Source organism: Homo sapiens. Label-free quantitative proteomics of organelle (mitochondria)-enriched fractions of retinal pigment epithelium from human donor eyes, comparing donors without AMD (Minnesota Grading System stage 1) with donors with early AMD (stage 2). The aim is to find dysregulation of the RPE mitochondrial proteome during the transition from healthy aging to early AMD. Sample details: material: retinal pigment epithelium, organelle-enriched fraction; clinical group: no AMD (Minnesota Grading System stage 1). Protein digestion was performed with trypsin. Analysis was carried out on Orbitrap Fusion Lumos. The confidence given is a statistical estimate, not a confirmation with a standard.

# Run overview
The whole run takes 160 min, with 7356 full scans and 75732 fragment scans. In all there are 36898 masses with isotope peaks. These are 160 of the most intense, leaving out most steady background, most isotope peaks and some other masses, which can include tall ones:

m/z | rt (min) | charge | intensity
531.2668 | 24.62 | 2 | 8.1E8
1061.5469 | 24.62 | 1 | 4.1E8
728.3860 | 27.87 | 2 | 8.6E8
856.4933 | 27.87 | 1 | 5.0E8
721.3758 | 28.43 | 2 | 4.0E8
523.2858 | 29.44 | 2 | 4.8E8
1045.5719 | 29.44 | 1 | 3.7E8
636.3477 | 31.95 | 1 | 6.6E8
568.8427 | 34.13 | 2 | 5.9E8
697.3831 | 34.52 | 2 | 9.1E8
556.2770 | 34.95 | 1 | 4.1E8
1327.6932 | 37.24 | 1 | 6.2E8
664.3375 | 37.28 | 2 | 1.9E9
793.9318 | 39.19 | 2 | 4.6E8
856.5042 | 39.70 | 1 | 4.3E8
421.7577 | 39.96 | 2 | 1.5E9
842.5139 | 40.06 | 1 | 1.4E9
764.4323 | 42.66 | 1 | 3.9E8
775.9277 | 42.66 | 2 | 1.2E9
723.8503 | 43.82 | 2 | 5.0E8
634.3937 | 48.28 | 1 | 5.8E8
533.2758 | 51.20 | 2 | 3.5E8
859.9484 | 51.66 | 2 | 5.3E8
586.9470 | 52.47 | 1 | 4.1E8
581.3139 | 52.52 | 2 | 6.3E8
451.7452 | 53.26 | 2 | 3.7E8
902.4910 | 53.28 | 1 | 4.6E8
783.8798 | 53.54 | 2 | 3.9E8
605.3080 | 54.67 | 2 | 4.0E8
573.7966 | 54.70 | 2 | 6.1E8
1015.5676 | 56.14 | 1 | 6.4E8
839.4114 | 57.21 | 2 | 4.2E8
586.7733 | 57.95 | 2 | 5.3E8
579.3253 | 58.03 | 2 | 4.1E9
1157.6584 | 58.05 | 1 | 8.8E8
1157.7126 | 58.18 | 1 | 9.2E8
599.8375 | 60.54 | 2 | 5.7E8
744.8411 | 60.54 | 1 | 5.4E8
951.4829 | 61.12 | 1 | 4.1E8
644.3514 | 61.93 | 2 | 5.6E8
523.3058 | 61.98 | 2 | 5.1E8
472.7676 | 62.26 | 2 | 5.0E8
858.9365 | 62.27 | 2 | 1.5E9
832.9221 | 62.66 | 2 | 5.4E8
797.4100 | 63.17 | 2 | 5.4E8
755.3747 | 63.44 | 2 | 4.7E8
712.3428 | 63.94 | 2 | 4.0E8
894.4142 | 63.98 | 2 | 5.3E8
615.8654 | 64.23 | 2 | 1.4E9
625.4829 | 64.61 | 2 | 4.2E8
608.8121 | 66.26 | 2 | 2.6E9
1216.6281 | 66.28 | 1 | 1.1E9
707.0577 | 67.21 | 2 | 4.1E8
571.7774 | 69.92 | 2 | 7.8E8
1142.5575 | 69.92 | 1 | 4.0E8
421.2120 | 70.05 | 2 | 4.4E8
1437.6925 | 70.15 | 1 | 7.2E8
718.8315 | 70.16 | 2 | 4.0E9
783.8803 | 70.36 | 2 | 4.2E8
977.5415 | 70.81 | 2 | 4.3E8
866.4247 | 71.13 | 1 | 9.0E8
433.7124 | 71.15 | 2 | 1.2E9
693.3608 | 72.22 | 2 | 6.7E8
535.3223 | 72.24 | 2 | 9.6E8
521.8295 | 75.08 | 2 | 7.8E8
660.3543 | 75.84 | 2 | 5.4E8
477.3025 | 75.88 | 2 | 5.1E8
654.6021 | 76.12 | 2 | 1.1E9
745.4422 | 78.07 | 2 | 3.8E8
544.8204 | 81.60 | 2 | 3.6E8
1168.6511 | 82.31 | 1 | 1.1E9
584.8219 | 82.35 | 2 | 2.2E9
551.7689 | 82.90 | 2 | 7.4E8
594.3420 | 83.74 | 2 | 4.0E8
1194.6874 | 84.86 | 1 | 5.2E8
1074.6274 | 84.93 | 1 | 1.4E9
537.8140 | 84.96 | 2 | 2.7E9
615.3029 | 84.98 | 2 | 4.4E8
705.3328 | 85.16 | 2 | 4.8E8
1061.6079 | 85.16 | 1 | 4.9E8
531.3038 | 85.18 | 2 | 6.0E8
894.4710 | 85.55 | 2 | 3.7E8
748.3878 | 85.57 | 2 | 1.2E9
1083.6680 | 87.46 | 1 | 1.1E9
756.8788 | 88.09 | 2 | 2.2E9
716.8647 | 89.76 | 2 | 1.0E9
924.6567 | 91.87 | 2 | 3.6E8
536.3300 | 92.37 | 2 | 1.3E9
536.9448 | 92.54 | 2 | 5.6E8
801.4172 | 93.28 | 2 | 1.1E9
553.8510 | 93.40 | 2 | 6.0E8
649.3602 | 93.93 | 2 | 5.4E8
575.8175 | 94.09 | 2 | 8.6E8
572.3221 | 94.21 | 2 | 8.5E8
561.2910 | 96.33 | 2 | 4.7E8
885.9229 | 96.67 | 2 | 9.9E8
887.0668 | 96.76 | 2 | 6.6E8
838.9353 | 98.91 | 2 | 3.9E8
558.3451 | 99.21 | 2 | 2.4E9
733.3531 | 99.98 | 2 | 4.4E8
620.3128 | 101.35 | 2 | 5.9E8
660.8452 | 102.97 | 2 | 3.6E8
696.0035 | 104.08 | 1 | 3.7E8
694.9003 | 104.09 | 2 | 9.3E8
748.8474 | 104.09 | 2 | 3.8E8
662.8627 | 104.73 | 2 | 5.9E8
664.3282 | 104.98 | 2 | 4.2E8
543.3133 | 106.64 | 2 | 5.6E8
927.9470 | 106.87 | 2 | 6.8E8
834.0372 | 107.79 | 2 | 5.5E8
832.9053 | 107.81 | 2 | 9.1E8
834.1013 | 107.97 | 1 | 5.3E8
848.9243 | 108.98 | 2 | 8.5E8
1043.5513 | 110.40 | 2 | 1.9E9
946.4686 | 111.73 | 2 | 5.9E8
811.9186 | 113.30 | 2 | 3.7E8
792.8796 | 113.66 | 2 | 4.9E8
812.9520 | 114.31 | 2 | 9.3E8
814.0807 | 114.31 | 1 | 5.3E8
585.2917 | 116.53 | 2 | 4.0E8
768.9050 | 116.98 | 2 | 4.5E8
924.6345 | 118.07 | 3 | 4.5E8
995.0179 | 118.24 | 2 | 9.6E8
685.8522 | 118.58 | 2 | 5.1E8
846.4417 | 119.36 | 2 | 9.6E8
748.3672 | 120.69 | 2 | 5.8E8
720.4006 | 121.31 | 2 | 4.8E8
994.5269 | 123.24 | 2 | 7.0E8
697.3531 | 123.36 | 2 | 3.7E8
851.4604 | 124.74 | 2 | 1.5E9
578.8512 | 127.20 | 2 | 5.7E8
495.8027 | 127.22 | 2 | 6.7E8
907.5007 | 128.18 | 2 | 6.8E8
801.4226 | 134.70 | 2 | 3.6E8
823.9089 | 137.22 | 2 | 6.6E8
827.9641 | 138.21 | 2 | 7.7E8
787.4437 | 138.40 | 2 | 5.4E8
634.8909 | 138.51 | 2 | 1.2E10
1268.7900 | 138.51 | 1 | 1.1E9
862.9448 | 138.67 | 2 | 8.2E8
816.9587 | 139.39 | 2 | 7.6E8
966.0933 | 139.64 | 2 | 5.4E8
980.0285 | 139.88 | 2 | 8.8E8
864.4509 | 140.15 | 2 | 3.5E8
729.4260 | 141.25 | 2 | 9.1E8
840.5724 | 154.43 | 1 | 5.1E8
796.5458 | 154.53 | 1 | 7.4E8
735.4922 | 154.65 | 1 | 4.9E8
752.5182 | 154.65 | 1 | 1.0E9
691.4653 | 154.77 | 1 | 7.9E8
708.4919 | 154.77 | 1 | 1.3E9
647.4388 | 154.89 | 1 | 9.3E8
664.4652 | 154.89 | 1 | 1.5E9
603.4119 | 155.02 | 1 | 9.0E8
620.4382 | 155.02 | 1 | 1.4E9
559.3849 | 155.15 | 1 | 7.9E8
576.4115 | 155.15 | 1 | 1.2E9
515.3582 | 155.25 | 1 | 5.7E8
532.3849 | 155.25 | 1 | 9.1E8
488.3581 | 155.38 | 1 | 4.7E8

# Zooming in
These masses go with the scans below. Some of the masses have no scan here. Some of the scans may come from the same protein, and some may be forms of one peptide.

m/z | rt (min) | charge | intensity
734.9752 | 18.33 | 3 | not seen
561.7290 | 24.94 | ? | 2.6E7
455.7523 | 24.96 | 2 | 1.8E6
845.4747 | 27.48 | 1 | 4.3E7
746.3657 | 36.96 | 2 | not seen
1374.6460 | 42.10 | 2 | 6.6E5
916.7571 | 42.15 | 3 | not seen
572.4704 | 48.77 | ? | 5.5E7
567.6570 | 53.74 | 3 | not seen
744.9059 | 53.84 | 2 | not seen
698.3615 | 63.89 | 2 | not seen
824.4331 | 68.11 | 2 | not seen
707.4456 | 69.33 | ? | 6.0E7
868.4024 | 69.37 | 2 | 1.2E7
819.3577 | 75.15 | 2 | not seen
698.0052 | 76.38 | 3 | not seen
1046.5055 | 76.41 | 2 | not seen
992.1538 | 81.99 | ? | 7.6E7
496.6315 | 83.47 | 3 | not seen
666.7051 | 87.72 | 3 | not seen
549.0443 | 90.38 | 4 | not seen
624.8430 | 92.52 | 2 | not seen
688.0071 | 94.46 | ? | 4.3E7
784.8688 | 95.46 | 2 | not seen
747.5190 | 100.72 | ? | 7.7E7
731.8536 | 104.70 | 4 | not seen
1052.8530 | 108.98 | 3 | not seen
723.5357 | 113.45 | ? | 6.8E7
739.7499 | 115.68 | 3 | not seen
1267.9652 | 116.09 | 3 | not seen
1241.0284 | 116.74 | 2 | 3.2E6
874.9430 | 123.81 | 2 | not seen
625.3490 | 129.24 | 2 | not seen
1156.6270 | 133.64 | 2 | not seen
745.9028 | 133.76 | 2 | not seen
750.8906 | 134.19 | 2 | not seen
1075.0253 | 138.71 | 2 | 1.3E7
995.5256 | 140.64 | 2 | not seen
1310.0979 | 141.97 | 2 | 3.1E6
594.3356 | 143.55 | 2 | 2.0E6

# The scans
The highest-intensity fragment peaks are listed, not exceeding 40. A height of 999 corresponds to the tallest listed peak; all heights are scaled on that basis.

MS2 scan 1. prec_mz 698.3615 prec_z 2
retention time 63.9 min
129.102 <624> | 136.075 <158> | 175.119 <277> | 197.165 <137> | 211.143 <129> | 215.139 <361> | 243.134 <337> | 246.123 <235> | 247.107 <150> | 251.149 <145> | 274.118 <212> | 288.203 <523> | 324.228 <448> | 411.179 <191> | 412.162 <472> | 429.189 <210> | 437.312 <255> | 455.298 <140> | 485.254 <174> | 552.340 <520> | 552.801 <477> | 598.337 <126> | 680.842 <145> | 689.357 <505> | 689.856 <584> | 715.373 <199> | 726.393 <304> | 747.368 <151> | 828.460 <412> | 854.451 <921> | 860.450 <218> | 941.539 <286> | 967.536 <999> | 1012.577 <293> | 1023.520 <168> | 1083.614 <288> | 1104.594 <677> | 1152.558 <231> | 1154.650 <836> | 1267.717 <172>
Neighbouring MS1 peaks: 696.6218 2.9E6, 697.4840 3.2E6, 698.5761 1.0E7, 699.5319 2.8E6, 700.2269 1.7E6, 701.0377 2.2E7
Assigned peaks: 175.119 is y1, 485.254 is y3, 598.337 is y4, 726.393 is y5, 854.451 is y6, 967.536 is y7, 1104.594 is y8, 552.801 is y8^2+, 429.189 is b3, 274.118 is b2-H2O, 411.179 is b3-H2O, 412.162 is b3-NH3, 689.357 is p-H2O^2+, 251.149 is int HL, 136.075 is Y immonium, 689.856 is p-H2O^2+ iso1
Proposed peptide: QYHLQQLFYR
Confidence: 99%
From: Zinc transporter ZIP6 (SLC39A6, Q13433)

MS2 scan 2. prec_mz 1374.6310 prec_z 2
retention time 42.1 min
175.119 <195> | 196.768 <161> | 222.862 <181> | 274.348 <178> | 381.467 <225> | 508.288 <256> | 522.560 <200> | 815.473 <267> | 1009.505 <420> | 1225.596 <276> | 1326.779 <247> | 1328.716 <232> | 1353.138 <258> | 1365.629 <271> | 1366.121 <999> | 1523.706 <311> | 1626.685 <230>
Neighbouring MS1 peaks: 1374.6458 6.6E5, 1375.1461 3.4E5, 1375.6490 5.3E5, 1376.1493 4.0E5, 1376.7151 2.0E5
Assigned peaks: 175.119 is y1, 508.288 is y4, 1009.505 is y8, 1225.596 is y10, 1523.706 is b13, 1365.629 is p-H2O^2+, 1366.121 is p-NH3^2+
Proposed peptide: YESQLSTNEEKVDTDDRTEGYLR
Confidence: 60%
From: Zinc transporter ZIP6 (SLC39A6, Q13433), if the peptide is right

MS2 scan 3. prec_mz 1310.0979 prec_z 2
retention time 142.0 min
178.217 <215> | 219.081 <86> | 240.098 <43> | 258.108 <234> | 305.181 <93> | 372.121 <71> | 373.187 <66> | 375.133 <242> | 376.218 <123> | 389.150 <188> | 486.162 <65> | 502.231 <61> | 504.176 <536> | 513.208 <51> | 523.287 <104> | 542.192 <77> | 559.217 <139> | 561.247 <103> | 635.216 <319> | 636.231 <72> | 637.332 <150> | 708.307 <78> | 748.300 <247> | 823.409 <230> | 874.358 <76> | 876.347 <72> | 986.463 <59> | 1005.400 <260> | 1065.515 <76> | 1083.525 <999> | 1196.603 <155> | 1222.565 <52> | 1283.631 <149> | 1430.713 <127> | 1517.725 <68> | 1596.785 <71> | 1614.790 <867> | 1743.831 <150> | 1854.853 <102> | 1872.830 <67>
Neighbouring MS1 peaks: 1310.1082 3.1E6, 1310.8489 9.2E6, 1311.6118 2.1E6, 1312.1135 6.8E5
Assigned peaks: 305.181 is y3, 376.218 is y4, 523.287 is y5, 637.332 is y6, 823.409 is y7, 986.463 is y8, 1083.525 is y9, 1196.603 is y10, 1283.631 is y11, 1430.713 is y12, 1517.725 is y13, 1614.790 is y14, 1743.831 is y15, 375.133 is b3, 504.176 is b4, 635.216 is b5, 748.300 is b6, 876.347 is b7, 1005.400 is b8, 1065.515 is y9-H2O, 1596.785 is y14-H2O, 1854.853 is y16-NH3, 486.162 is b4-H2O, 219.081 is a2, 240.098 is int QE-H2O, 258.108 is int QE, 373.187 is int MLQ, 389.150 is int MQE, 502.231 is int QEML, 561.247 is int PYWN
Proposed peptide: DMQEMLQEPSFSLPYWNFATGK
Confidence: 99%
From: 5,6-dihydroxyindole-2-carboxylic acid oxidase (TYRP1, P17643)

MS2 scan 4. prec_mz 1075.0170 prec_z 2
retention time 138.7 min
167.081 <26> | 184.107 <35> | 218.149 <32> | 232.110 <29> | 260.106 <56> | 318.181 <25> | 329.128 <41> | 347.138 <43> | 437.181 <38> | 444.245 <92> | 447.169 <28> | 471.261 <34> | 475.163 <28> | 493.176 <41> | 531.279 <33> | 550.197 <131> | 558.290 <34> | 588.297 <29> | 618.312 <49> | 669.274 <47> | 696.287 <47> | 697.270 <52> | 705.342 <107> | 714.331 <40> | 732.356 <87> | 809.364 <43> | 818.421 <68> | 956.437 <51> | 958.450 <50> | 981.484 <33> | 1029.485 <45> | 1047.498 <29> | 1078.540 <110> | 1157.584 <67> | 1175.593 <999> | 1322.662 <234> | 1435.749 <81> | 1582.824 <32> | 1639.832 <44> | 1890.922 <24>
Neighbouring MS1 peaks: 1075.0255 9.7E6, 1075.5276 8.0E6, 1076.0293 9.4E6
Assigned peaks: 218.149 is y2, 444.245 is y4, 531.279 is y5, 618.312 is y6, 705.342 is y7, 818.421 is y8, 981.484 is y9, 1078.540 is y10, 1175.593 is y11, 588.297 is y11^2+, 1322.662 is y12, 1435.749 is y13, 1582.824 is y14, 1639.832 is y15, 260.106 is b2, 347.138 is b3, 1157.584 is y11-H2O, 329.128 is b3-H2O, 493.176 is b4-NH3, 550.197 is b5-NH3, 696.287 is b6-H2O, 697.270 is b6-NH3, 809.364 is b7-H2O, 956.437 is b8-H2O, 232.110 is a2, 318.181 is int GFL, 471.261 is int PPYL, 558.290 is int PPYLS
Proposed peptide: QMSYGFLFPPYLSSSPEAK
Confidence: 99%
From: Autotaxin (ENPP2, Q13822)

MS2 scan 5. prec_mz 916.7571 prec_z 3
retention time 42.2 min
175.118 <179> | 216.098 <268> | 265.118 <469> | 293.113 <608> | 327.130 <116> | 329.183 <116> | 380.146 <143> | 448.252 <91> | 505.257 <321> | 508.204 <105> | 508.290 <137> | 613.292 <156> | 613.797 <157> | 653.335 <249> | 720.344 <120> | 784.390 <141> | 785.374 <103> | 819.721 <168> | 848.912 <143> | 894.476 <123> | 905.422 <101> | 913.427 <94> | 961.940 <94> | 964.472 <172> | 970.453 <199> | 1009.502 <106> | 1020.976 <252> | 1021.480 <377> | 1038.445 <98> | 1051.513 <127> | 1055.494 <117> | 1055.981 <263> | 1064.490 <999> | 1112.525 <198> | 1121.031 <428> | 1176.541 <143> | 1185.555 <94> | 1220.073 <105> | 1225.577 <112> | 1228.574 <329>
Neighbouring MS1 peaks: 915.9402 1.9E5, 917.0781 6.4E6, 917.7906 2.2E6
Assigned peaks: 175.118 is y1, 508.290 is y4, 894.476 is y7, 1009.502 is y8, 505.257 is y8^2+, 1225.577 is y10, 613.292 is y10^2+, 720.344 is y12^2+, 784.390 is y13^2+, 848.912 is y14^2+, 913.427 is y15^2+, 970.453 is y16^2+, 1020.976 is y17^2+, 1064.490 is y18^2+, 1121.031 is y19^2+, 1228.574 is y21^2+, 293.113 is b2, 380.146 is b3, 508.204 is b4, 961.940 is y16-NH3^2+, 1055.494 is y18-H2O^2+, 1055.981 is y18-NH3^2+, 1112.525 is y19-NH3^2+, 1176.541 is y20-NH3^2+, 1220.073 is y21-NH3^2+, 265.118 is a2, 216.098 is int SQ, 329.183 is int SQL, 613.797 is y10^2+ iso1, 1021.480 is y17^2+ iso1
Proposed peptide: YESQLSTNEEKVDTDDRTEGYLR
Confidence: 99%
From: Zinc transporter ZIP6 (SLC39A6, Q13433)

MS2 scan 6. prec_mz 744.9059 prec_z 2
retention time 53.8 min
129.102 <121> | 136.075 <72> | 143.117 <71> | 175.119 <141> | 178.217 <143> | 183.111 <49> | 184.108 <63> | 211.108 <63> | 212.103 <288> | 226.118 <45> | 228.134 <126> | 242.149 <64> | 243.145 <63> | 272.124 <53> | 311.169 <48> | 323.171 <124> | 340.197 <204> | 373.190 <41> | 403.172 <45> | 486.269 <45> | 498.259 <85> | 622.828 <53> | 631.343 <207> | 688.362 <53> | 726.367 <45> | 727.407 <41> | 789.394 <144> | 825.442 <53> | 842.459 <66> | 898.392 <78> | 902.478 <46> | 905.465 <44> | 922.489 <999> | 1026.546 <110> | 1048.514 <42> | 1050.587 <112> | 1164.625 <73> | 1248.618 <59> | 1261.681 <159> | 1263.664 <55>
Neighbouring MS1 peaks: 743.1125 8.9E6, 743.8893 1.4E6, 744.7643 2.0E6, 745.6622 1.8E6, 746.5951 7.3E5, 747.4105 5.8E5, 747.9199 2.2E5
Assigned peaks: 175.119 is y1, 498.259 is y3, 726.367 is y5, 825.442 is y6, 922.489 is y7, 1050.587 is y8, 1164.625 is y9, 1261.681 is y10, 631.343 is y10^2+, 688.362 is y11^2+, 228.134 is b2, 905.465 is y7-NH3, 622.828 is y10-NH3^2+, 211.108 is b2-NH3, 184.108 is int NP-CO, 212.103 is int NP, 243.145 is int NK, 340.197 is int PNK
Proposed peptide: LNPNKPVVEWHR
Confidence: 99%
From: ADP-dependent glucokinase (ADPGK, Q9BRR6)

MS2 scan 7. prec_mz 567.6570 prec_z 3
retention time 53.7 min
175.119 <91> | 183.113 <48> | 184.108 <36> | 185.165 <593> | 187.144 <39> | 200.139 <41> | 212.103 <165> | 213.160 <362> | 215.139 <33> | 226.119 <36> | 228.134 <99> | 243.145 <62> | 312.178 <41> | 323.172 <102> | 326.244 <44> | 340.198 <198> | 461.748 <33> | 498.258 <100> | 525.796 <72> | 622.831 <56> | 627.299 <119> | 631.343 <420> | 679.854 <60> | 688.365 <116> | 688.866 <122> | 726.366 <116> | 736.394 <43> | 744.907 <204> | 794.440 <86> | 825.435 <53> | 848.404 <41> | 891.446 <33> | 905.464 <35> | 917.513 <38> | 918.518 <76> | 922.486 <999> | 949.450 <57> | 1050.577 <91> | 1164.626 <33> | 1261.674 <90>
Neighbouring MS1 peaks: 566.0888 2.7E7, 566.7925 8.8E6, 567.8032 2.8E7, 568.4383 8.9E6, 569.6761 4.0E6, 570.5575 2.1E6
Against scan 6, this peptide measures about 212.15 Da heavier. Recurring here: that scan's y5, y6, y7, y8, y9, y10, y10^2+ and y11^2+.
Assigned peaks: 175.119 is y1, 312.178 is y2, 498.258 is y3, 627.299 is y4, 726.366 is y5, 825.435 is y6, 922.486 is y7, 461.748 is y7^2+, 1050.577 is y8, 525.796 is y8^2+, 1164.626 is y9, 1261.674 is y10, 631.343 is y10^2+, 688.365 is y11^2+, 744.907 is y12^2+, 794.440 is y13^2+, 213.160 is b2, 326.244 is b3, 905.464 is y7-NH3, 622.831 is y10-NH3^2+, 679.854 is y11-NH3^2+, 736.394 is y12-NH3^2+, 185.165 is a2, 184.108 is int NP-CO, 200.139 is int LN-CO, 212.103 is int NP, 228.134 is int LN, 243.145 is int NK, 340.198 is int PNK, 688.866 is y11^2+ iso1
Proposed peptide: IVLNPNKPVVEWHR
Confidence: 99%
From: ADP-dependent glucokinase (ADPGK, Q9BRR6)

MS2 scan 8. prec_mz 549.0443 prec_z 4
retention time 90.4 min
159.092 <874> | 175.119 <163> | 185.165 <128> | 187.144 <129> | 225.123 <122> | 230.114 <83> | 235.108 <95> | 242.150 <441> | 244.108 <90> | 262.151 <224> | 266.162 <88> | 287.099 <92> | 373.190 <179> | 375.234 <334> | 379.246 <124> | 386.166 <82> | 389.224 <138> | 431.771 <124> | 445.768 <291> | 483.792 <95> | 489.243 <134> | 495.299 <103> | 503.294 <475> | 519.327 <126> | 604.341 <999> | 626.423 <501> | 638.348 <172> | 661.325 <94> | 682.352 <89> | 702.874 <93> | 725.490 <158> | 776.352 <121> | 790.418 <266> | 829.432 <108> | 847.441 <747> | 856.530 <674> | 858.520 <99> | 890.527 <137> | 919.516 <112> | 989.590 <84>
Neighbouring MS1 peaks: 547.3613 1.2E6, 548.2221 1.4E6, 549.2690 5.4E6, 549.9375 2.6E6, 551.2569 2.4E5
Assigned peaks: 175.119 is y1, 262.151 is y2, 375.234 is y3, 503.294 is y4, 604.341 is y5, 790.418 is y6, 847.441 is y7, 266.162 is b2, 379.246 is b3, 389.224 is b7^2+, 890.527 is b8, 445.768 is b8^2+, 989.590 is b9, 495.299 is b9^2+, 638.348 is b12^2+, 829.432 is y7-H2O, 230.114 is int TQ, 242.150 is int QI, 244.108 is int GW, 287.099 is int GND, 386.166 is int VGND, 159.092 is W immonium
Proposed peptide: HKIPVMALVGNDAGWTQISR
Confidence: 99%
From: 2-hydroxyacyl-CoA lyase 2 (ILVBL, A1L0T0)

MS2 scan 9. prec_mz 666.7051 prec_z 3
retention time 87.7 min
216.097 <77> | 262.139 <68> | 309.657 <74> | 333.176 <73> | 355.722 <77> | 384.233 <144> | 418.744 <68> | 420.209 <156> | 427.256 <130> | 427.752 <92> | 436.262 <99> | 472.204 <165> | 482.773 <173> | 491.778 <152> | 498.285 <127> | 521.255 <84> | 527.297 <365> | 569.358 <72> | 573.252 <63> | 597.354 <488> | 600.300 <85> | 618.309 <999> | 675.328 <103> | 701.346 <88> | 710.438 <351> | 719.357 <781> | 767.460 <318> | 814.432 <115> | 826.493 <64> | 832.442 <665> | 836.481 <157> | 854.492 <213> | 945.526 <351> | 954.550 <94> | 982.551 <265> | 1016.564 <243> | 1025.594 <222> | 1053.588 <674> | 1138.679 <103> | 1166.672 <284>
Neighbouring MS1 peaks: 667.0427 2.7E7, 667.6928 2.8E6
Assigned peaks: 262.139 is y2, 333.176 is y3, 420.209 is y4, 521.255 is y5, 618.309 is y6, 309.657 is y6^2+, 719.357 is y7, 832.442 is y8, 945.526 is y9, 1016.564 is y10, 498.285 is b4, 597.354 is b5, 710.438 is b6, 355.722 is b6^2+, 767.460 is b7, 384.233 is b7^2+, 854.492 is b8, 427.752 is b8^2+, 982.551 is b9, 491.778 is b9^2+, 1053.588 is b10, 527.297 is b10^2+, 1166.672 is b11, 600.300 is y6-H2O, 701.346 is y7-H2O, 814.432 is y8-H2O, 836.481 is b8-H2O, 418.744 is b8-H2O^2+, 482.773 is b9-H2O^2+, 569.358 is a5, 826.493 is a8, 954.550 is a9, 1025.594 is a10, 1138.679 is a11, 216.097 is int SQ, 472.204 is int PTSAD
Proposed peptide: RPLMVLGSQALLTPTSADK
Confidence: 99%
From: 2-hydroxyacyl-CoA lyase 2 (ILVBL, A1L0T0)

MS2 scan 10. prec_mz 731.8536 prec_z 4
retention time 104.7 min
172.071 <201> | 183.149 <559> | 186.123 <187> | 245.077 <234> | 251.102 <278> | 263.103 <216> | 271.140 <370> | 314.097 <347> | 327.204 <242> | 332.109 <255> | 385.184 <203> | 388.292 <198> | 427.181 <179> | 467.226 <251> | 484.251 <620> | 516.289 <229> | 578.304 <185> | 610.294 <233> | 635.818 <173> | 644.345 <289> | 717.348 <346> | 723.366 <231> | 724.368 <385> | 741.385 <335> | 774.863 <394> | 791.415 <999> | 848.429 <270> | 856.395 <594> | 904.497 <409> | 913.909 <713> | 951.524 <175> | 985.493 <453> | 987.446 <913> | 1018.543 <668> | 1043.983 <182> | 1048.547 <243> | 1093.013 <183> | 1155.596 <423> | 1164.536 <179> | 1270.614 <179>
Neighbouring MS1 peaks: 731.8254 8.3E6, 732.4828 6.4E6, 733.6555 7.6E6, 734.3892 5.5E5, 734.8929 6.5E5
Assigned peaks: 388.292 is y3, 848.429 is y7, 985.493 is y8, 1155.596 is y10, 578.304 is y10^2+, 635.818 is y11^2+, 717.348 is y12^2+, 774.863 is y13^2+, 856.395 is y14^2+, 913.909 is y15^2+, 987.446 is y16^2+, 1043.983 is y17^2+, 1164.536 is y20^2+, 172.071 is b2, 271.140 is b3, 385.184 is b4, 484.251 is b5, 741.385 is b8, 951.524 is b10, 467.226 is b5-NH3, 724.368 is b8-NH3, 245.077 is int ED, 263.103 is int FD, 327.204 is int NVI
Proposed peptide: NGVNVISGPIFDYDYDGLHDTEDKIK
Confidence: 99%
From: Autotaxin (ENPP2, Q13822)

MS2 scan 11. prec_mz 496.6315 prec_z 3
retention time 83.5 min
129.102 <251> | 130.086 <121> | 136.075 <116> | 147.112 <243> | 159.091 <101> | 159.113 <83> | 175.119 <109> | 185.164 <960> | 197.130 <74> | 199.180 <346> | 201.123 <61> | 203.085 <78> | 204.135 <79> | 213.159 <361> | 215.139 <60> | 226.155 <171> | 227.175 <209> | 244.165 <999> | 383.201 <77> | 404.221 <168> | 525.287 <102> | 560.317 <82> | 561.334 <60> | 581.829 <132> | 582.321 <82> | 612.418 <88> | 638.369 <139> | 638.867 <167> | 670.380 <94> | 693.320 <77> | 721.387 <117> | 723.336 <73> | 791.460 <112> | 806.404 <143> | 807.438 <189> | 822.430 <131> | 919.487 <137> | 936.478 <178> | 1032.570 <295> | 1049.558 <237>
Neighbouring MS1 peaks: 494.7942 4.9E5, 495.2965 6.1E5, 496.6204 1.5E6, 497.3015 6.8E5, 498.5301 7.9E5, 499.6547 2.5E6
Assigned peaks: 147.112 is y1, 244.165 is y2, 670.380 is y6, 807.438 is y7, 404.221 is y7^2+, 936.478 is y8, 1049.558 is y9, 525.287 is y9^2+, 581.829 is y10^2+, 638.369 is y11^2+, 213.159 is b2, 129.102 is y1-H2O, 130.086 is y1-NH3, 226.155 is y2-H2O, 185.164 is a2, 199.180 is int LI-CO, 227.175 is int LI, 638.867 is y11^2+ iso1
Proposed peptide: LVLILEHDTPIPK
Confidence: 99%
From: KICSTOR complex protein SZT2 (SZT2, Q5T011)

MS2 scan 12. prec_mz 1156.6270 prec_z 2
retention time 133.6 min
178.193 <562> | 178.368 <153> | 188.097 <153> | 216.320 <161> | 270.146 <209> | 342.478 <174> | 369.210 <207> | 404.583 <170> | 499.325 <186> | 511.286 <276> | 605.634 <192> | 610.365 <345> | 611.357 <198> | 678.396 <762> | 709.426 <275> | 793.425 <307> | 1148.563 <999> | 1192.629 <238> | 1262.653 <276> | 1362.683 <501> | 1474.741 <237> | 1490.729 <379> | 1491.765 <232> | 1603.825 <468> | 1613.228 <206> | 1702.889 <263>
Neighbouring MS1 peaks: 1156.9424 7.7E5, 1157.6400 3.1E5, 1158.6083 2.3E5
Assigned peaks: 678.396 is y5, 793.425 is y6, 1148.563 is y9, 1362.683 is y11, 1490.729 is y12, 1603.825 is y13, 1702.889 is y14, 369.210 is b4, 610.365 is b6, 709.426 is b7, 270.146 is int PAT, 511.286 is int PATLQ
Proposed peptide: VPATLQVLQTLPEEN(+0.98)YQVLR
Confidence: 90%
From: Rho GTPase-activating protein 1 (ARHGAP1, Q07960)

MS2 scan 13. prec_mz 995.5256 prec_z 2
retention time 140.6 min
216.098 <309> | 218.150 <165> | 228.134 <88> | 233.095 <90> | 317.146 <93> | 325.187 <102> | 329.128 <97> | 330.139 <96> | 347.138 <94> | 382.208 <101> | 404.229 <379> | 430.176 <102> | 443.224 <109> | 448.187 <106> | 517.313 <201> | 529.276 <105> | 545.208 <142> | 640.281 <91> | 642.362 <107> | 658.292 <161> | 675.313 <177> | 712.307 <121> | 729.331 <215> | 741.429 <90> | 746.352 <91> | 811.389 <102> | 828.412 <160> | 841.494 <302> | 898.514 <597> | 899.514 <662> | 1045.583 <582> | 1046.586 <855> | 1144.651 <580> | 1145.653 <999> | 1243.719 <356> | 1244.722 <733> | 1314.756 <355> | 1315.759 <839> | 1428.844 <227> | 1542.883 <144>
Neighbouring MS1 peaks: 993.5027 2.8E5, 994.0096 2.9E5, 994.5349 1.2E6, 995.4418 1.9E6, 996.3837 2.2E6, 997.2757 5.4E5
Assigned peaks: no ion series assigned
Proposed peptide: unknown

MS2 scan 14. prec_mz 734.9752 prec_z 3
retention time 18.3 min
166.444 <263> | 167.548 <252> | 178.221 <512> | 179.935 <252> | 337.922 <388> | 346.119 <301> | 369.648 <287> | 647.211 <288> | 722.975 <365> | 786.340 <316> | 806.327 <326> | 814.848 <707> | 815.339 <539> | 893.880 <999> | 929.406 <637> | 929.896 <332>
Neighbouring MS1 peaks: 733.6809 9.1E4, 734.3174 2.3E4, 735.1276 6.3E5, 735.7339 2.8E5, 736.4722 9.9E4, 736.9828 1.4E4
Assigned peaks: 786.340 is y14^2+, 814.848 is y15^2+, 893.880 is y17^2+, 929.406 is y18^2+, 346.119 is b3, 806.327 is b9
Proposed peptide: ESEAGTGSSEHEDGEREGSPR
Confidence: 90%
From: DmX-like protein 2 (DMXL2, Q8TDJ6)

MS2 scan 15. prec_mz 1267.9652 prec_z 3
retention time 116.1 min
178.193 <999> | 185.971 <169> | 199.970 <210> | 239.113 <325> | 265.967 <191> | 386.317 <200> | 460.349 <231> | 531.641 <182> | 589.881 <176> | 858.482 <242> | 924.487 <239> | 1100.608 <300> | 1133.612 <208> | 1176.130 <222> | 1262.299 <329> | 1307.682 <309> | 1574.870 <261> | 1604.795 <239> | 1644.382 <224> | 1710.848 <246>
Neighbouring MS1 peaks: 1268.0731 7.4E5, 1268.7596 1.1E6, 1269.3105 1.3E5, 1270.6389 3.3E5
Assigned peaks: 858.482 is y7, 1100.608 is y9, 924.487 is y16^2+, 1307.682 is y22^2+, 239.113 is b2, 1262.299 is p-NH3^3+
Proposed peptide: HTLDQYVESDYTLLYLHHGLTSDNKPSLSWLR
Confidence: 60%
From: Rho GTPase-activating protein 1 (ARHGAP1, Q07960), if the peptide is right

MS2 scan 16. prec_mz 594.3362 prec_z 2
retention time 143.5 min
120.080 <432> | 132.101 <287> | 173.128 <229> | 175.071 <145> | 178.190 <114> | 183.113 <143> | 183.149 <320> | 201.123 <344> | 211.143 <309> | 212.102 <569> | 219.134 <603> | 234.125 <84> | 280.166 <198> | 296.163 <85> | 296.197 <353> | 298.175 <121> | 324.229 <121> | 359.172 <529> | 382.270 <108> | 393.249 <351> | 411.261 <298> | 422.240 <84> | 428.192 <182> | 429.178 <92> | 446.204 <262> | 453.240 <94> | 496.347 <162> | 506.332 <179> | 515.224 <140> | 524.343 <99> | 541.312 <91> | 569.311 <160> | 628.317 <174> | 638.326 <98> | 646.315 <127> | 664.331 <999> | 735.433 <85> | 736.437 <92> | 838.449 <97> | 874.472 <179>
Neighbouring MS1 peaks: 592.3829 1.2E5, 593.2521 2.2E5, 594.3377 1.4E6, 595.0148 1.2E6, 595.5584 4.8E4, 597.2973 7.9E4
Assigned peaks: 132.101 is y1, 219.134 is y2, 453.240 is y4, 664.331 is y6, 874.472 is y8, 201.123 is b2, 411.261 is b4, 524.343 is b5, 735.433 is b7, 646.315 is y6-H2O, 183.113 is b2-H2O, 296.197 is b3-H2O, 393.249 is b4-H2O, 506.332 is b5-H2O, 173.128 is a2, 496.347 is a5, 175.071 is int SS, 183.149 is int LP-CO, 211.143 is int LP, 212.102 is int PN, 280.166 is int SLP-H2O, 298.175 is int SLP, 324.229 is int LPL, 359.172 is int PNF, 422.240 is int PLPN, 446.204 is int PNFS, 569.311 is int PLPNF, 120.080 is F immonium
Proposed peptide: ISLPLPNFSSL
Confidence: 99%
From: Vimentin (VIM, P08670)

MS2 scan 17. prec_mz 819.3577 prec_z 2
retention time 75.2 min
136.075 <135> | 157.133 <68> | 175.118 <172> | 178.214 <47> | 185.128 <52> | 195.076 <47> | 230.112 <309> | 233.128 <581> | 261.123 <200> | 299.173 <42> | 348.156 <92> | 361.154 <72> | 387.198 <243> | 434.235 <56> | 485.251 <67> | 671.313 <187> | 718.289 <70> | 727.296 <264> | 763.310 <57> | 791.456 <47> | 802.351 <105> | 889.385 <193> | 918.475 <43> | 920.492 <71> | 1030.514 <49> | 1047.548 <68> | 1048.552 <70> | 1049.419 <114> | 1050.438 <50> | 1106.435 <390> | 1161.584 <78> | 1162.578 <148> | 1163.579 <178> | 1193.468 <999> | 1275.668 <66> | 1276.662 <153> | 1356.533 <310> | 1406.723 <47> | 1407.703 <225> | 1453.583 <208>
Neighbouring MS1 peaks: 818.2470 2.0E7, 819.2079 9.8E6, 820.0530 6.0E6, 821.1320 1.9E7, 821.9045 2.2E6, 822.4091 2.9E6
Assigned peaks: no ion series assigned
Proposed peptide: no confident match

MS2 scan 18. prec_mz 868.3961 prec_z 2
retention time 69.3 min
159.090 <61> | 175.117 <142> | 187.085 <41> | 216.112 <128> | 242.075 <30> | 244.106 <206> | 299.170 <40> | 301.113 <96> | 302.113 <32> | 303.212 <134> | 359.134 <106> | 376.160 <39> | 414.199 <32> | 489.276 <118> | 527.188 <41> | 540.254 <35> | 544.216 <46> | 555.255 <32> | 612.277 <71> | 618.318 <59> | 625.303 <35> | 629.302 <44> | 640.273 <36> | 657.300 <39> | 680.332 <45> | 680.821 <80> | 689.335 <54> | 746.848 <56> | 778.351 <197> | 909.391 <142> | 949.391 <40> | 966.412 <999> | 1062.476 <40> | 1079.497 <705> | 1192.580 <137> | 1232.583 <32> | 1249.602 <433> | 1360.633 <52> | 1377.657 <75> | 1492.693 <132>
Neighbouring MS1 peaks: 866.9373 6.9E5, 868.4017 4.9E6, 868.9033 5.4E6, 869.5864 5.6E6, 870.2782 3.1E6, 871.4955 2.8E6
Assigned peaks: 175.117 is y1, 303.212 is y2, 489.276 is y4, 618.318 is y5, 778.351 is y6, 909.391 is y7, 966.412 is y8, 1079.497 is y9, 540.254 is y9^2+, 1192.580 is y10, 1249.602 is y11, 625.303 is y11^2+, 1377.657 is y12, 689.335 is y12^2+, 1492.693 is y13, 746.848 is y13^2+, 244.106 is b2, 359.134 is b3, 544.216 is b5, 657.300 is b6, 949.391 is y8-NH3, 1062.476 is y9-NH3, 1232.583 is y11-NH3, 1360.633 is y12-NH3, 680.332 is y12-H2O^2+, 680.821 is y12-NH3^2+, 527.188 is b5-NH3, 640.273 is b6-NH3, 216.112 is a2, 629.302 is a6, 299.170 is int QGL, 301.113 is int DQG, 302.113 is int WD, 414.199 is int DQGL, 159.090 is W immonium
Proposed peptide: GWDQGLLGMC(+57.02)EGEKR
Confidence: 99%
From: Peptidyl-prolyl cis-trans isomerase FKBP2 (FKBP2, P26885)

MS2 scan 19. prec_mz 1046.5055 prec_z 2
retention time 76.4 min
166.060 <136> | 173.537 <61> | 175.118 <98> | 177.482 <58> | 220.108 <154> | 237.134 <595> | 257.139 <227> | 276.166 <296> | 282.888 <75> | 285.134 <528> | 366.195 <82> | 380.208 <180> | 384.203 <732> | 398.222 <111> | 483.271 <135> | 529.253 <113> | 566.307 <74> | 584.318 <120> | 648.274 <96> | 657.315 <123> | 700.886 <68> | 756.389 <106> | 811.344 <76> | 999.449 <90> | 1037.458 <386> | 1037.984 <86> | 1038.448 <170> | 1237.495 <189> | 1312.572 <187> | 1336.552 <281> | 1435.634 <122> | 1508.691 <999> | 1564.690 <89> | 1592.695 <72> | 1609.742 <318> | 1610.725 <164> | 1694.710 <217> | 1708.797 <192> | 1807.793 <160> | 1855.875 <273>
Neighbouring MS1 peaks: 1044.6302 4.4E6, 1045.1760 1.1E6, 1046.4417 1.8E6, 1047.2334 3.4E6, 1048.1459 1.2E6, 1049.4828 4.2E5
Assigned peaks: 175.118 is y1, 811.344 is y8, 1312.572 is y12, 1508.691 is y14, 1609.742 is y15, 1708.797 is y16, 1855.875 is y17, 237.134 is b2, 384.203 is b3, 483.271 is b4, 584.318 is b5, 648.274 is y12-NH3^2+, 366.195 is b3-H2O, 566.307 is b5-H2O, 1037.984 is p-NH3^2+
Proposed peptide: VHFVTPVFQPEGAGAC(+57.02)YGR
Confidence: 90%
From: Arylsulfatase L (ARSL, P51690)
Likely also present: HFIMQVVC(+57.02)EATQC(+57.02)PDTR/2 at m/z 1046.47, with 276.166 is y2, 285.134 is b2, 657.315 is b5, 756.389 is b6, 1237.495 is y10, 1336.552 is y11, 1435.634 is y12

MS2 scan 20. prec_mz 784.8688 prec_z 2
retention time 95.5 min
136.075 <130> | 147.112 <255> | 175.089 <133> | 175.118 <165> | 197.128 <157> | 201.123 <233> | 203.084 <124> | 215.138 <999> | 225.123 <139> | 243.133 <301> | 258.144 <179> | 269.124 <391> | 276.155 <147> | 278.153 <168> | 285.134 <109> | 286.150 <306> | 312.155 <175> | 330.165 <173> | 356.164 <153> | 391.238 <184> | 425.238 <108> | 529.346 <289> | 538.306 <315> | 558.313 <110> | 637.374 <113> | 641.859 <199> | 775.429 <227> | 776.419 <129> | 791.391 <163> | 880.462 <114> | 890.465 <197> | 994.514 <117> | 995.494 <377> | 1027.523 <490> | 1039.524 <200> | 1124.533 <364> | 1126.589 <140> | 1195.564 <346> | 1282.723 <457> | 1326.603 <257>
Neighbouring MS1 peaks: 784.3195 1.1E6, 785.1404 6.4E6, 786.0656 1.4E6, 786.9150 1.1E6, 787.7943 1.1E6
Assigned peaks: 147.112 is y1, 278.153 is y2, 391.238 is y3, 538.306 is y4, 637.374 is y5, 880.462 is y7, 995.494 is y8, 1124.533 is y9, 1195.564 is y10, 1326.603 is y11, 243.133 is b2, 225.123 is b2-H2O, 356.164 is b3-H2O, 215.138 is a2, 175.089 is int MA-CO, 203.084 is int MA
Proposed peptide: EIMAEDDQVFLMK
Confidence: 99%
From: Cytoplasmic dynein 1 light intermediate chain 1 (DYNC1LI1, Q9Y6G9)
Likely also present: EVTLVHVTDWIEK/2 at m/z 784.92, with 276.155 is y2, 330.165 is b3, 791.391 is y6, 890.465 is y7, 994.514 is b9, 1027.523 is y8, 1126.589 is y9

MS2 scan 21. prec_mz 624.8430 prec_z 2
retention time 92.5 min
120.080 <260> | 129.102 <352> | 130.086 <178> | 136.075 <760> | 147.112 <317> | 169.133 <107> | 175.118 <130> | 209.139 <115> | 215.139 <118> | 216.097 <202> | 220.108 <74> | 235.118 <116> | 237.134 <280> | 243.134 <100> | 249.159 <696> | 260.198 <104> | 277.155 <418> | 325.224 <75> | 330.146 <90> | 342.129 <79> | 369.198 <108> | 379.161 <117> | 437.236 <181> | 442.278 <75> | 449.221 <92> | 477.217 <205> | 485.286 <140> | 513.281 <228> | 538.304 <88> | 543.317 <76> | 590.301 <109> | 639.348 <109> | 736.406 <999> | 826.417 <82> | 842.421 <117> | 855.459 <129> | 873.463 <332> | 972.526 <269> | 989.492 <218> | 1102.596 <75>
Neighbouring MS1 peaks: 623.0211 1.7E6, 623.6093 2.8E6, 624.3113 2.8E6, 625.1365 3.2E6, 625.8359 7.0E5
Assigned peaks: 147.112 is y1, 260.198 is y2, 538.304 is y4, 639.348 is y5, 736.406 is y6, 873.463 is y7, 437.236 is y7^2+, 972.526 is y8, 543.317 is y9^2+, 277.155 is b2, 513.281 is b4, 842.421 is b7, 989.492 is b8, 129.102 is y1-H2O, 130.086 is y1-NH3, 855.459 is y7-H2O, 249.159 is a2, 485.286 is a4, 209.139 is int VH-CO, 235.118 is int HP, 237.134 is int VH, 330.146 is int PTM, 477.217 is int PTMF, 590.301 is int PTMFI, 120.080 is F immonium, 136.075 is Y immonium
Proposed peptide: YIVHPTMFIK
Confidence: 99%
From: Rho GTPase-activating protein 1 (ARHGAP1, Q07960)

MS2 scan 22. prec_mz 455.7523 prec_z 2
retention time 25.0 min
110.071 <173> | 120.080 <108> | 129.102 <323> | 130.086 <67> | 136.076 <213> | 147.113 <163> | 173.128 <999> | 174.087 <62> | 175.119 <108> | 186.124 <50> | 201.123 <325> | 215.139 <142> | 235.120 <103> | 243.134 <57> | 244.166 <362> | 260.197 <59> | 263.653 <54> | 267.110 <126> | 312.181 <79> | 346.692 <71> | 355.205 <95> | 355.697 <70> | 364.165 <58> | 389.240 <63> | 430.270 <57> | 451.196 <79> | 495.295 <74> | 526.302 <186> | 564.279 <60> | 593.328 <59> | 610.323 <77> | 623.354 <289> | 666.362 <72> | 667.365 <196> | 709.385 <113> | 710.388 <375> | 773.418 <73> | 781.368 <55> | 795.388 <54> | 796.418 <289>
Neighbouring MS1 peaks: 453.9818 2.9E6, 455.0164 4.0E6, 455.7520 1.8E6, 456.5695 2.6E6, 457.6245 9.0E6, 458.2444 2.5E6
Assigned peaks: 147.113 is y1, 260.197 is y2, 389.240 is y3, 526.302 is y4, 263.653 is y4^2+, 623.354 is y5, 312.181 is y5^2+, 710.388 is y6, 355.697 is y6^2+, 201.123 is b2, 129.102 is y1-H2O, 130.086 is y1-NH3, 346.692 is y6-H2O^2+, 173.128 is a2, 215.139 is int EL-CO, 235.120 is int PH, 243.134 is int EL, 267.110 is int HE, 364.165 is int PHE, 451.196 is int SPHE, 110.071 is H immonium
Proposed peptide: SLSPHELK
Confidence: 99%
From: Protein O-mannosyl-transferase 1 (POMT1, Q9Y6A1)

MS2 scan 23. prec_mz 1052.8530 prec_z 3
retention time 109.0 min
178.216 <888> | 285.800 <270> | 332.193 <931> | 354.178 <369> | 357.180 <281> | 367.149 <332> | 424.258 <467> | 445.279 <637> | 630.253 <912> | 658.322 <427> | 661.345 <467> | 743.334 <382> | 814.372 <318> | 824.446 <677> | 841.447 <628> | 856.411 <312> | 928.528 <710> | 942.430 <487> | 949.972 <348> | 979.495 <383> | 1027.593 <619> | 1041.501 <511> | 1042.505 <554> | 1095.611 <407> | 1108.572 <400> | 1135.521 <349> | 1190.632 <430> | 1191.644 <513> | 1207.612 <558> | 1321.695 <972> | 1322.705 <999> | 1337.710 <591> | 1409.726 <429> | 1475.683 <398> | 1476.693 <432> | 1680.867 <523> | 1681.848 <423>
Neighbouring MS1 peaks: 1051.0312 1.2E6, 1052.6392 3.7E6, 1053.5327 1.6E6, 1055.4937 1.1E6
Assigned peaks: 332.193 is y3, 445.279 is y4, 928.528 is y10, 1027.593 is y11, 1190.632 is y12, 1681.848 is y17, 841.447 is y17^2+, 979.495 is y19^2+, 1207.612 is y24^2+, 630.253 is b5, 743.334 is b6, 814.372 is b7, 942.430 is b8, 1041.501 is b9, 1475.683 is b13, 1042.505 is b9 iso1, 1191.644 is y12 iso1, 1476.693 is b13 iso1
Proposed peptide: ETFHDIAQVASEFPGAQ(+0.98)HYVGGNAALIGQK
Confidence: 55%
Other contenders: ETFHDIAQVASEFPGAQHYVGGNAALIGQK with an M+1 precursor, 5%
From: ADP-dependent glucokinase (ADPGK, Q9BRR6), if the peptide is right

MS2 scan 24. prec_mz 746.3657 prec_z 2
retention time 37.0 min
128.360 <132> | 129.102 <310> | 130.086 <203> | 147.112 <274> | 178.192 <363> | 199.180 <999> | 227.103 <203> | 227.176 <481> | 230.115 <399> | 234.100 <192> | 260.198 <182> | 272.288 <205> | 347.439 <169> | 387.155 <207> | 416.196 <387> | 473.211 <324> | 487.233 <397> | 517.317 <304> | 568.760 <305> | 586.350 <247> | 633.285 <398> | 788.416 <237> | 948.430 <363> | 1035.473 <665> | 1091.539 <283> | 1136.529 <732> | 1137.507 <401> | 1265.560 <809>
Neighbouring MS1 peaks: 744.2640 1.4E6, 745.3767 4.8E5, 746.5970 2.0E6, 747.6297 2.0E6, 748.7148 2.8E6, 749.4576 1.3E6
Assigned peaks: 147.112 is y1, 586.350 is y4, 788.416 is y6, 948.430 is y7, 1035.473 is y8, 1136.529 is y9, 568.760 is y9^2+, 1265.560 is y10, 633.285 is y10^2+, 227.176 is b2, 129.102 is y1-H2O, 130.086 is y1-NH3, 199.180 is a2
Proposed peptide: LLETSC(+57.02)SDRPWK
Confidence: 99%
From: KICSTOR complex protein SZT2 (SZT2, Q5T011)

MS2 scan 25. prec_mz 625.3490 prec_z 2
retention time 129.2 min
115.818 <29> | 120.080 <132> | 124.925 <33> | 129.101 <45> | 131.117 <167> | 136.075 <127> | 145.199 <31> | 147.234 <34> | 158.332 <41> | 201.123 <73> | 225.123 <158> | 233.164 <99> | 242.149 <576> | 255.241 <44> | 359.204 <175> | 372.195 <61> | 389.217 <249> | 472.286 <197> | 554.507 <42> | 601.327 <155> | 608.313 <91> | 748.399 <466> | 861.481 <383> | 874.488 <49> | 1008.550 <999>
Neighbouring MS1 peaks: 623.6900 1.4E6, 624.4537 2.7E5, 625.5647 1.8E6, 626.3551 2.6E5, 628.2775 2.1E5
Assigned peaks: 359.204 is y3, 472.286 is y4, 601.327 is y5, 748.399 is y6, 861.481 is y7, 1008.550 is y8, 242.149 is b2, 389.217 is b3, 225.123 is b2-NH3, 372.195 is b3-NH3, 120.080 is F immonium
Proposed peptide: LQFLFELPSR
Confidence: 99%
From: Vacuolar protein sorting-associated protein 51 homolog (VPS51, Q9UID3)

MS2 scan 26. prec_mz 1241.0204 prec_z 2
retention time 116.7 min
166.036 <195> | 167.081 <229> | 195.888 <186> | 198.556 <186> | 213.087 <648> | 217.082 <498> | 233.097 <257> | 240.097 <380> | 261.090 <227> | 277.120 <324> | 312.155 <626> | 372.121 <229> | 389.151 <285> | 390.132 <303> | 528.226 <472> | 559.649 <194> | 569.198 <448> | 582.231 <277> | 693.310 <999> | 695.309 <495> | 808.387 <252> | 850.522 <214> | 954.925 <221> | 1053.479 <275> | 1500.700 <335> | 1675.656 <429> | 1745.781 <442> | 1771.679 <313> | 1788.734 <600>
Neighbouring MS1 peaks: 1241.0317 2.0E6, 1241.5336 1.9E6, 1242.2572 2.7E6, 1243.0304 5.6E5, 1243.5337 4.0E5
Assigned peaks: 693.310 is y6, 1500.700 is y13, 1745.781 is y15, 261.090 is b2, 390.132 is b3, 1675.656 is b14, 1788.734 is b15, 277.120 is y2-H2O, 372.121 is b3-H2O, 233.097 is a2, 213.087 is int PD, 217.082 is int SE, 312.155 is int PDV, 389.151 is int MEQ
Proposed peptide: EMEQSMNMLNSNHELPDVSEF
Confidence: 90%
From: Endoplasmic reticulum membrane protein complex subunit 7 (EMC7, Q9NPA0)

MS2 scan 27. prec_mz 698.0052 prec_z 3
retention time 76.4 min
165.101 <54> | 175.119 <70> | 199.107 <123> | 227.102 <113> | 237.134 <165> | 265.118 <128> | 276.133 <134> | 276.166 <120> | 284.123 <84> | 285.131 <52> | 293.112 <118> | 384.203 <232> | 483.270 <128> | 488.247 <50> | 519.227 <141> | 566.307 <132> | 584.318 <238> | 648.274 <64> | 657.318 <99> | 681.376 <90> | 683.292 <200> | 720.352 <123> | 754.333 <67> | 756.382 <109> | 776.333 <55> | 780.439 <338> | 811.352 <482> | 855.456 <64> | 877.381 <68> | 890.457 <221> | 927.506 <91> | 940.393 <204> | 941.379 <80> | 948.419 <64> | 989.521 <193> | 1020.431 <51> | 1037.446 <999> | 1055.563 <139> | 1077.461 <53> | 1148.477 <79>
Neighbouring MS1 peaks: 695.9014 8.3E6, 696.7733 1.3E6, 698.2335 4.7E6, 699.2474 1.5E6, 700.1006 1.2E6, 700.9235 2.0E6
Same neutral mass as scan 19, at another charge and at about the same time. The peaks in common include that scan's b2, b3, b4, b5, y1 and y8.
Assigned peaks: 175.119 is y1, 683.292 is y6, 754.333 is y7, 811.352 is y8, 940.393 is y9, 1037.446 is y10, 519.227 is y10^2+, 237.134 is b2, 384.203 is b3, 483.270 is b4, 584.318 is b5, 681.376 is b6, 780.439 is b7, 927.506 is b8, 1055.563 is b9, 1148.477 is y11-NH3, 648.274 is y12-NH3^2+, 566.307 is b5-H2O, 199.107 is int TP, 227.102 is int PE, 276.133 is int FQ, 284.123 is int PEG
Proposed peptide: VHFVTPVFQPEGAGAC(+57.02)YGR
Confidence: 99%
From: Arylsulfatase L (ARSL, P51690)
Likely also present: HFIMQVVC(+57.02)EATQC(+57.02)PDTR/3 at m/z 697.98, with 276.166 is y2, 488.247 is y4, 657.318 is b5, 756.382 is b6, 776.333 is y6, 855.456 is b7, 877.381 is y7, 948.419 is y8, 1077.461 is y9

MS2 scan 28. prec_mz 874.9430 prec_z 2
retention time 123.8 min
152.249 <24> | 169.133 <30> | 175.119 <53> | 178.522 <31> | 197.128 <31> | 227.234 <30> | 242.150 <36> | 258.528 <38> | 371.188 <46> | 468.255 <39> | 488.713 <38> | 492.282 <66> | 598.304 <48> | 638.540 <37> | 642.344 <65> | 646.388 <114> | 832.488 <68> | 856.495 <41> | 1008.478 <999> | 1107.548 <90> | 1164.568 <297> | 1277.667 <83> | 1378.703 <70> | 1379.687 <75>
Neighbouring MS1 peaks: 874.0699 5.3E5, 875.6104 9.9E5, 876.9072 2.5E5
Assigned peaks: 175.119 is y1, 1008.478 is y9, 1107.548 is y10, 1164.568 is y11, 1277.667 is y12, 1378.703 is y13, 242.150 is b3, 371.188 is b4, 642.344 is b7, 169.133 is int VP-CO, 197.128 is int VP
Proposed peptide: AAVETLGVPC(+57.02)FLGGMAR
Confidence: 90%
From: 2-hydroxyacyl-CoA lyase 2 (ILVBL, A1L0T0)

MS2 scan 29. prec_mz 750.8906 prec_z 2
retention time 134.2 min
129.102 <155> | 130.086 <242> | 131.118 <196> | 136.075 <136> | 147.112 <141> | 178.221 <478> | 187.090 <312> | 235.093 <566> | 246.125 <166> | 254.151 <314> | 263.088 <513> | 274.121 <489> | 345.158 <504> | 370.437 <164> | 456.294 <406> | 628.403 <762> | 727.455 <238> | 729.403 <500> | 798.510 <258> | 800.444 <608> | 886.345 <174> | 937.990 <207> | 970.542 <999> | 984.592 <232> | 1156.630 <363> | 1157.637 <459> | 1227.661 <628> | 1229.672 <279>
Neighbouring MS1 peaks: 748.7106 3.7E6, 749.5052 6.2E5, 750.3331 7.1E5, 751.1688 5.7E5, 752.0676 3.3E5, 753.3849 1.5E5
Assigned peaks: 456.294 is y4, 729.403 is y6, 800.444 is y7, 970.542 is y9, 1156.630 is y10, 1227.661 is y11, 274.121 is b2, 345.158 is b3, 246.125 is a2, 1157.637 is y10 iso1
Proposed peptide: LC(+57.02)AWGLASWPLAR
Confidence: 99%
From: Protein O-mannosyl-transferase 2 (POMT2, Q9UKY4)

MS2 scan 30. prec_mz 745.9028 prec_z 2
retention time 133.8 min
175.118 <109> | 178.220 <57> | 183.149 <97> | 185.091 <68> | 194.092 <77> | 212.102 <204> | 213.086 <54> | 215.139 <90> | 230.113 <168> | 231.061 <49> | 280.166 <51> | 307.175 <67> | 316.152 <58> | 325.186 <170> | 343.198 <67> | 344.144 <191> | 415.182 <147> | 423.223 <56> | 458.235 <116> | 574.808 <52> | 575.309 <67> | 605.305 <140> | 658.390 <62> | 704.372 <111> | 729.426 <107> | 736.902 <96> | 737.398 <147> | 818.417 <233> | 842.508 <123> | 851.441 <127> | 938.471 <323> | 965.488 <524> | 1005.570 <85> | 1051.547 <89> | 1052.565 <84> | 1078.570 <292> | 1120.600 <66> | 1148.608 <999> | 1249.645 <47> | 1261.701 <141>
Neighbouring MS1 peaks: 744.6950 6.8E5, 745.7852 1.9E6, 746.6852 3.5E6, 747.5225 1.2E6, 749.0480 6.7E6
Assigned peaks: 175.118 is y1, 458.235 is y4, 605.305 is y5, 704.372 is y6, 851.441 is y7, 938.471 is y8, 1051.547 is y9, 1148.608 is y10, 574.808 is y10^2+, 1261.701 is y11, 230.113 is b2, 343.198 is b3, 212.102 is b2-H2O, 213.086 is b2-NH3, 325.186 is b3-H2O, 423.223 is b4-NH3, 736.902 is p-H2O^2+, 737.398 is p-NH3^2+, 215.139 is int TL, 575.309 is y10^2+ iso1
Proposed peptide: QTLPLSFVFGPER
Confidence: 99%
From: KICSTOR complex protein SZT2 (SZT2, Q5T011)
Likely also present: ELEDYIDNLLVR/2 at m/z 746.39, with 729.426 is y6, 842.508 is y7, 1005.570 is y8, 1120.600 is y9, 1249.645 is y10

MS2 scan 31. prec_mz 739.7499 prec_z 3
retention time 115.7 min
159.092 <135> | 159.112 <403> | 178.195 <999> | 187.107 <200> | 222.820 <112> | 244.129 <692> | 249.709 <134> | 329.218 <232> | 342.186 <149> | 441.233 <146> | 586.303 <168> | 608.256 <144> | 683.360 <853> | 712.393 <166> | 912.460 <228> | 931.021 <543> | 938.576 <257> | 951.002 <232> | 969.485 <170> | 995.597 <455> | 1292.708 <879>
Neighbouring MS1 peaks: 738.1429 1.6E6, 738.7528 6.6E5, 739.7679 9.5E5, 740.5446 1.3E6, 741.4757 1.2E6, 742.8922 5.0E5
Assigned peaks: 586.303 is y4, 683.360 is y5, 342.186 is y5^2+, 969.485 is y8, 1292.708 is y11, 931.021 is y16^2+, 187.107 is b2, 244.129 is b3, 159.112 is a2, 441.233 is int LPET, 159.092 is W immonium
Proposed peptide: SVGLPETLKPLISAQPPQWR
Confidence: 90%
From: KICSTOR complex protein SZT2 (SZT2, Q5T011)

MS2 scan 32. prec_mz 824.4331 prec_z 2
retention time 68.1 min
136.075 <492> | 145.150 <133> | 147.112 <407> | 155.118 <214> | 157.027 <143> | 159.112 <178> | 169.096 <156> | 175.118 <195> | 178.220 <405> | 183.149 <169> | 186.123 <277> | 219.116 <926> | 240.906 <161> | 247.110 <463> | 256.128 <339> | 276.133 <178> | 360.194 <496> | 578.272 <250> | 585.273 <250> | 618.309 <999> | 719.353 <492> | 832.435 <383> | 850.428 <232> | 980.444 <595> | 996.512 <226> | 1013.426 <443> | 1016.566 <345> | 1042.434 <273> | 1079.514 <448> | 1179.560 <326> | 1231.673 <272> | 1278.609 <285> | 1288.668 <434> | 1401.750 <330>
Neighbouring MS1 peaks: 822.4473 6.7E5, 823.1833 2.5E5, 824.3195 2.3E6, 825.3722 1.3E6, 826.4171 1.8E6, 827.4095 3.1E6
Relative to scan 9, this peptide measures about 350.24 Da lighter. Recurring here: that scan's y6, y7, y8 and y10. Shifted by that mass: scan 9's b5 to 247.110 (b2 here), b6 to 360.194 (b3 here).
Assigned peaks: 147.112 is y1, 618.309 is y6, 719.353 is y7, 832.435 is y8, 1016.566 is y10, 1288.668 is y13, 1401.750 is y14, 247.110 is b2, 360.194 is b3, 219.116 is a2
Proposed peptide: M(+15.99)VLGSQALLTPTSADK
Confidence: 99%
From: 2-hydroxyacyl-CoA lyase 2 (ILVBL, A1L0T0)

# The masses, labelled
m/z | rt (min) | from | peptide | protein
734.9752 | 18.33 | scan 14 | ESEAGTGSSEHEDGEREGSPR | DMXL2
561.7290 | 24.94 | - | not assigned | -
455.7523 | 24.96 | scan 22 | SLSPHELK | POMT1
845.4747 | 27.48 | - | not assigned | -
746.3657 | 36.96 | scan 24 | LLETSC(+57.02)SDRPWK | SZT2
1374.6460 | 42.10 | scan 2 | YESQLSTNEEKVDTDDRTEGYLR (uncertain) | SLC39A6, if the peptide is right
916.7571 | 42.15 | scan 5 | YESQLSTNEEKVDTDDRTEGYLR | SLC39A6
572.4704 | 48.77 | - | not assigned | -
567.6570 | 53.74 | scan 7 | IVLNPNKPVVEWHR | ADPGK
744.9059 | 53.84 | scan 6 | LNPNKPVVEWHR | ADPGK
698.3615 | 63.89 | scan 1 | QYHLQQLFYR | SLC39A6
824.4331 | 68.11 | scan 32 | M(+15.99)VLGSQALLTPTSADK | ILVBL
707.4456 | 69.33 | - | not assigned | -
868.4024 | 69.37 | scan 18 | GWDQGLLGMC(+57.02)EGEKR | FKBP2
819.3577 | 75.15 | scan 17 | not assigned | -
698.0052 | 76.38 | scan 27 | VHFVTPVFQPEGAGAC(+57.02)YGR | ARSL
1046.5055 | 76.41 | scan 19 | VHFVTPVFQPEGAGAC(+57.02)YGR | ARSL
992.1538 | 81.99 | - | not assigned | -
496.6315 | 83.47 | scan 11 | LVLILEHDTPIPK | SZT2
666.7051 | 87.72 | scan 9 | RPLMVLGSQALLTPTSADK | ILVBL
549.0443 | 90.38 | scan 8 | HKIPVMALVGNDAGWTQISR | ILVBL
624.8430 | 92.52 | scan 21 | YIVHPTMFIK | ARHGAP1
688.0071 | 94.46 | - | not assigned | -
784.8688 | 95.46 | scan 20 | EIMAEDDQVFLMK | DYNC1LI1
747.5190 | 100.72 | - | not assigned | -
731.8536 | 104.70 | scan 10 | NGVNVISGPIFDYDYDGLHDTEDKIK | ENPP2
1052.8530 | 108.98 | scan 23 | ETFHDIAQVASEFPGAQ(+0.98)HYVGGNAALIGQK (uncertain) | ADPGK, if the peptide is right
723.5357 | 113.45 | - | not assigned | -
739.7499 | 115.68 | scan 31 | SVGLPETLKPLISAQPPQWR | SZT2
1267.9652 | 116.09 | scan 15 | HTLDQYVESDYTLLYLHHGLTSDNKPSLSWLR (uncertain) | ARHGAP1, if the peptide is right
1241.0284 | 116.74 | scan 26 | EMEQSMNMLNSNHELPDVSEF | EMC7
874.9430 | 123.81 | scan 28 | AAVETLGVPC(+57.02)FLGGMAR | ILVBL
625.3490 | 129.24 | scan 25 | LQFLFELPSR | VPS51
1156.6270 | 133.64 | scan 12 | VPATLQVLQTLPEEN(+0.98)YQVLR | ARHGAP1
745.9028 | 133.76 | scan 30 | QTLPLSFVFGPER | SZT2
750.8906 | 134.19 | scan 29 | LC(+57.02)AWGLASWPLAR | POMT2
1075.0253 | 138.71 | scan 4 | QMSYGFLFPPYLSSSPEAK | ENPP2
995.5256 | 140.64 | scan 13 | not assigned | -
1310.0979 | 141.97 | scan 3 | DMQEMLQEPSFSLPYWNFATGK | TYRP1
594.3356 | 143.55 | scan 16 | ISLPLPNFSSL | VIM

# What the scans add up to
- Scans 1 and 5: 2 peptides of Zinc transporter ZIP6 (SLC39A6, Q13433). These scans cover residues 54-63 and 473-495 of its 755 residues. Scan 2 may belong here too.
- Scans 4 and 10: 2 peptides of Autotaxin (ENPP2, Q13822). These scans cover residues 675-693 and 729-754 of its 863 residues.
- Scans 6 and 7: 2 peptides of ADP-dependent glucokinase (ADPGK, Q9BRR6). These scans cover residues 444-457 of its 497 residues. Scan 23 may belong here too.
- Scans 8, 9, 28 and 32: 4 peptides of 2-hydroxyacyl-CoA lyase 2 (ILVBL, A1L0T0). These scans cover residues 285-303, 306-322 and 537-556 of its 632 residues.
- Scans 11, 24, 30 and 31: 4 peptides of KICSTOR complex protein SZT2 (SZT2, Q5T011). These scans cover residues 582-594, 1104-1123, 1739-1751 and 2098-2109 of its 3432 residues.
- Scans 12 and 21: 2 peptides of Rho GTPase-activating protein 1 (ARHGAP1, Q07960). These scans cover residues 159-168 and 350-369 of its 439 residues. Scan 15 may belong here too.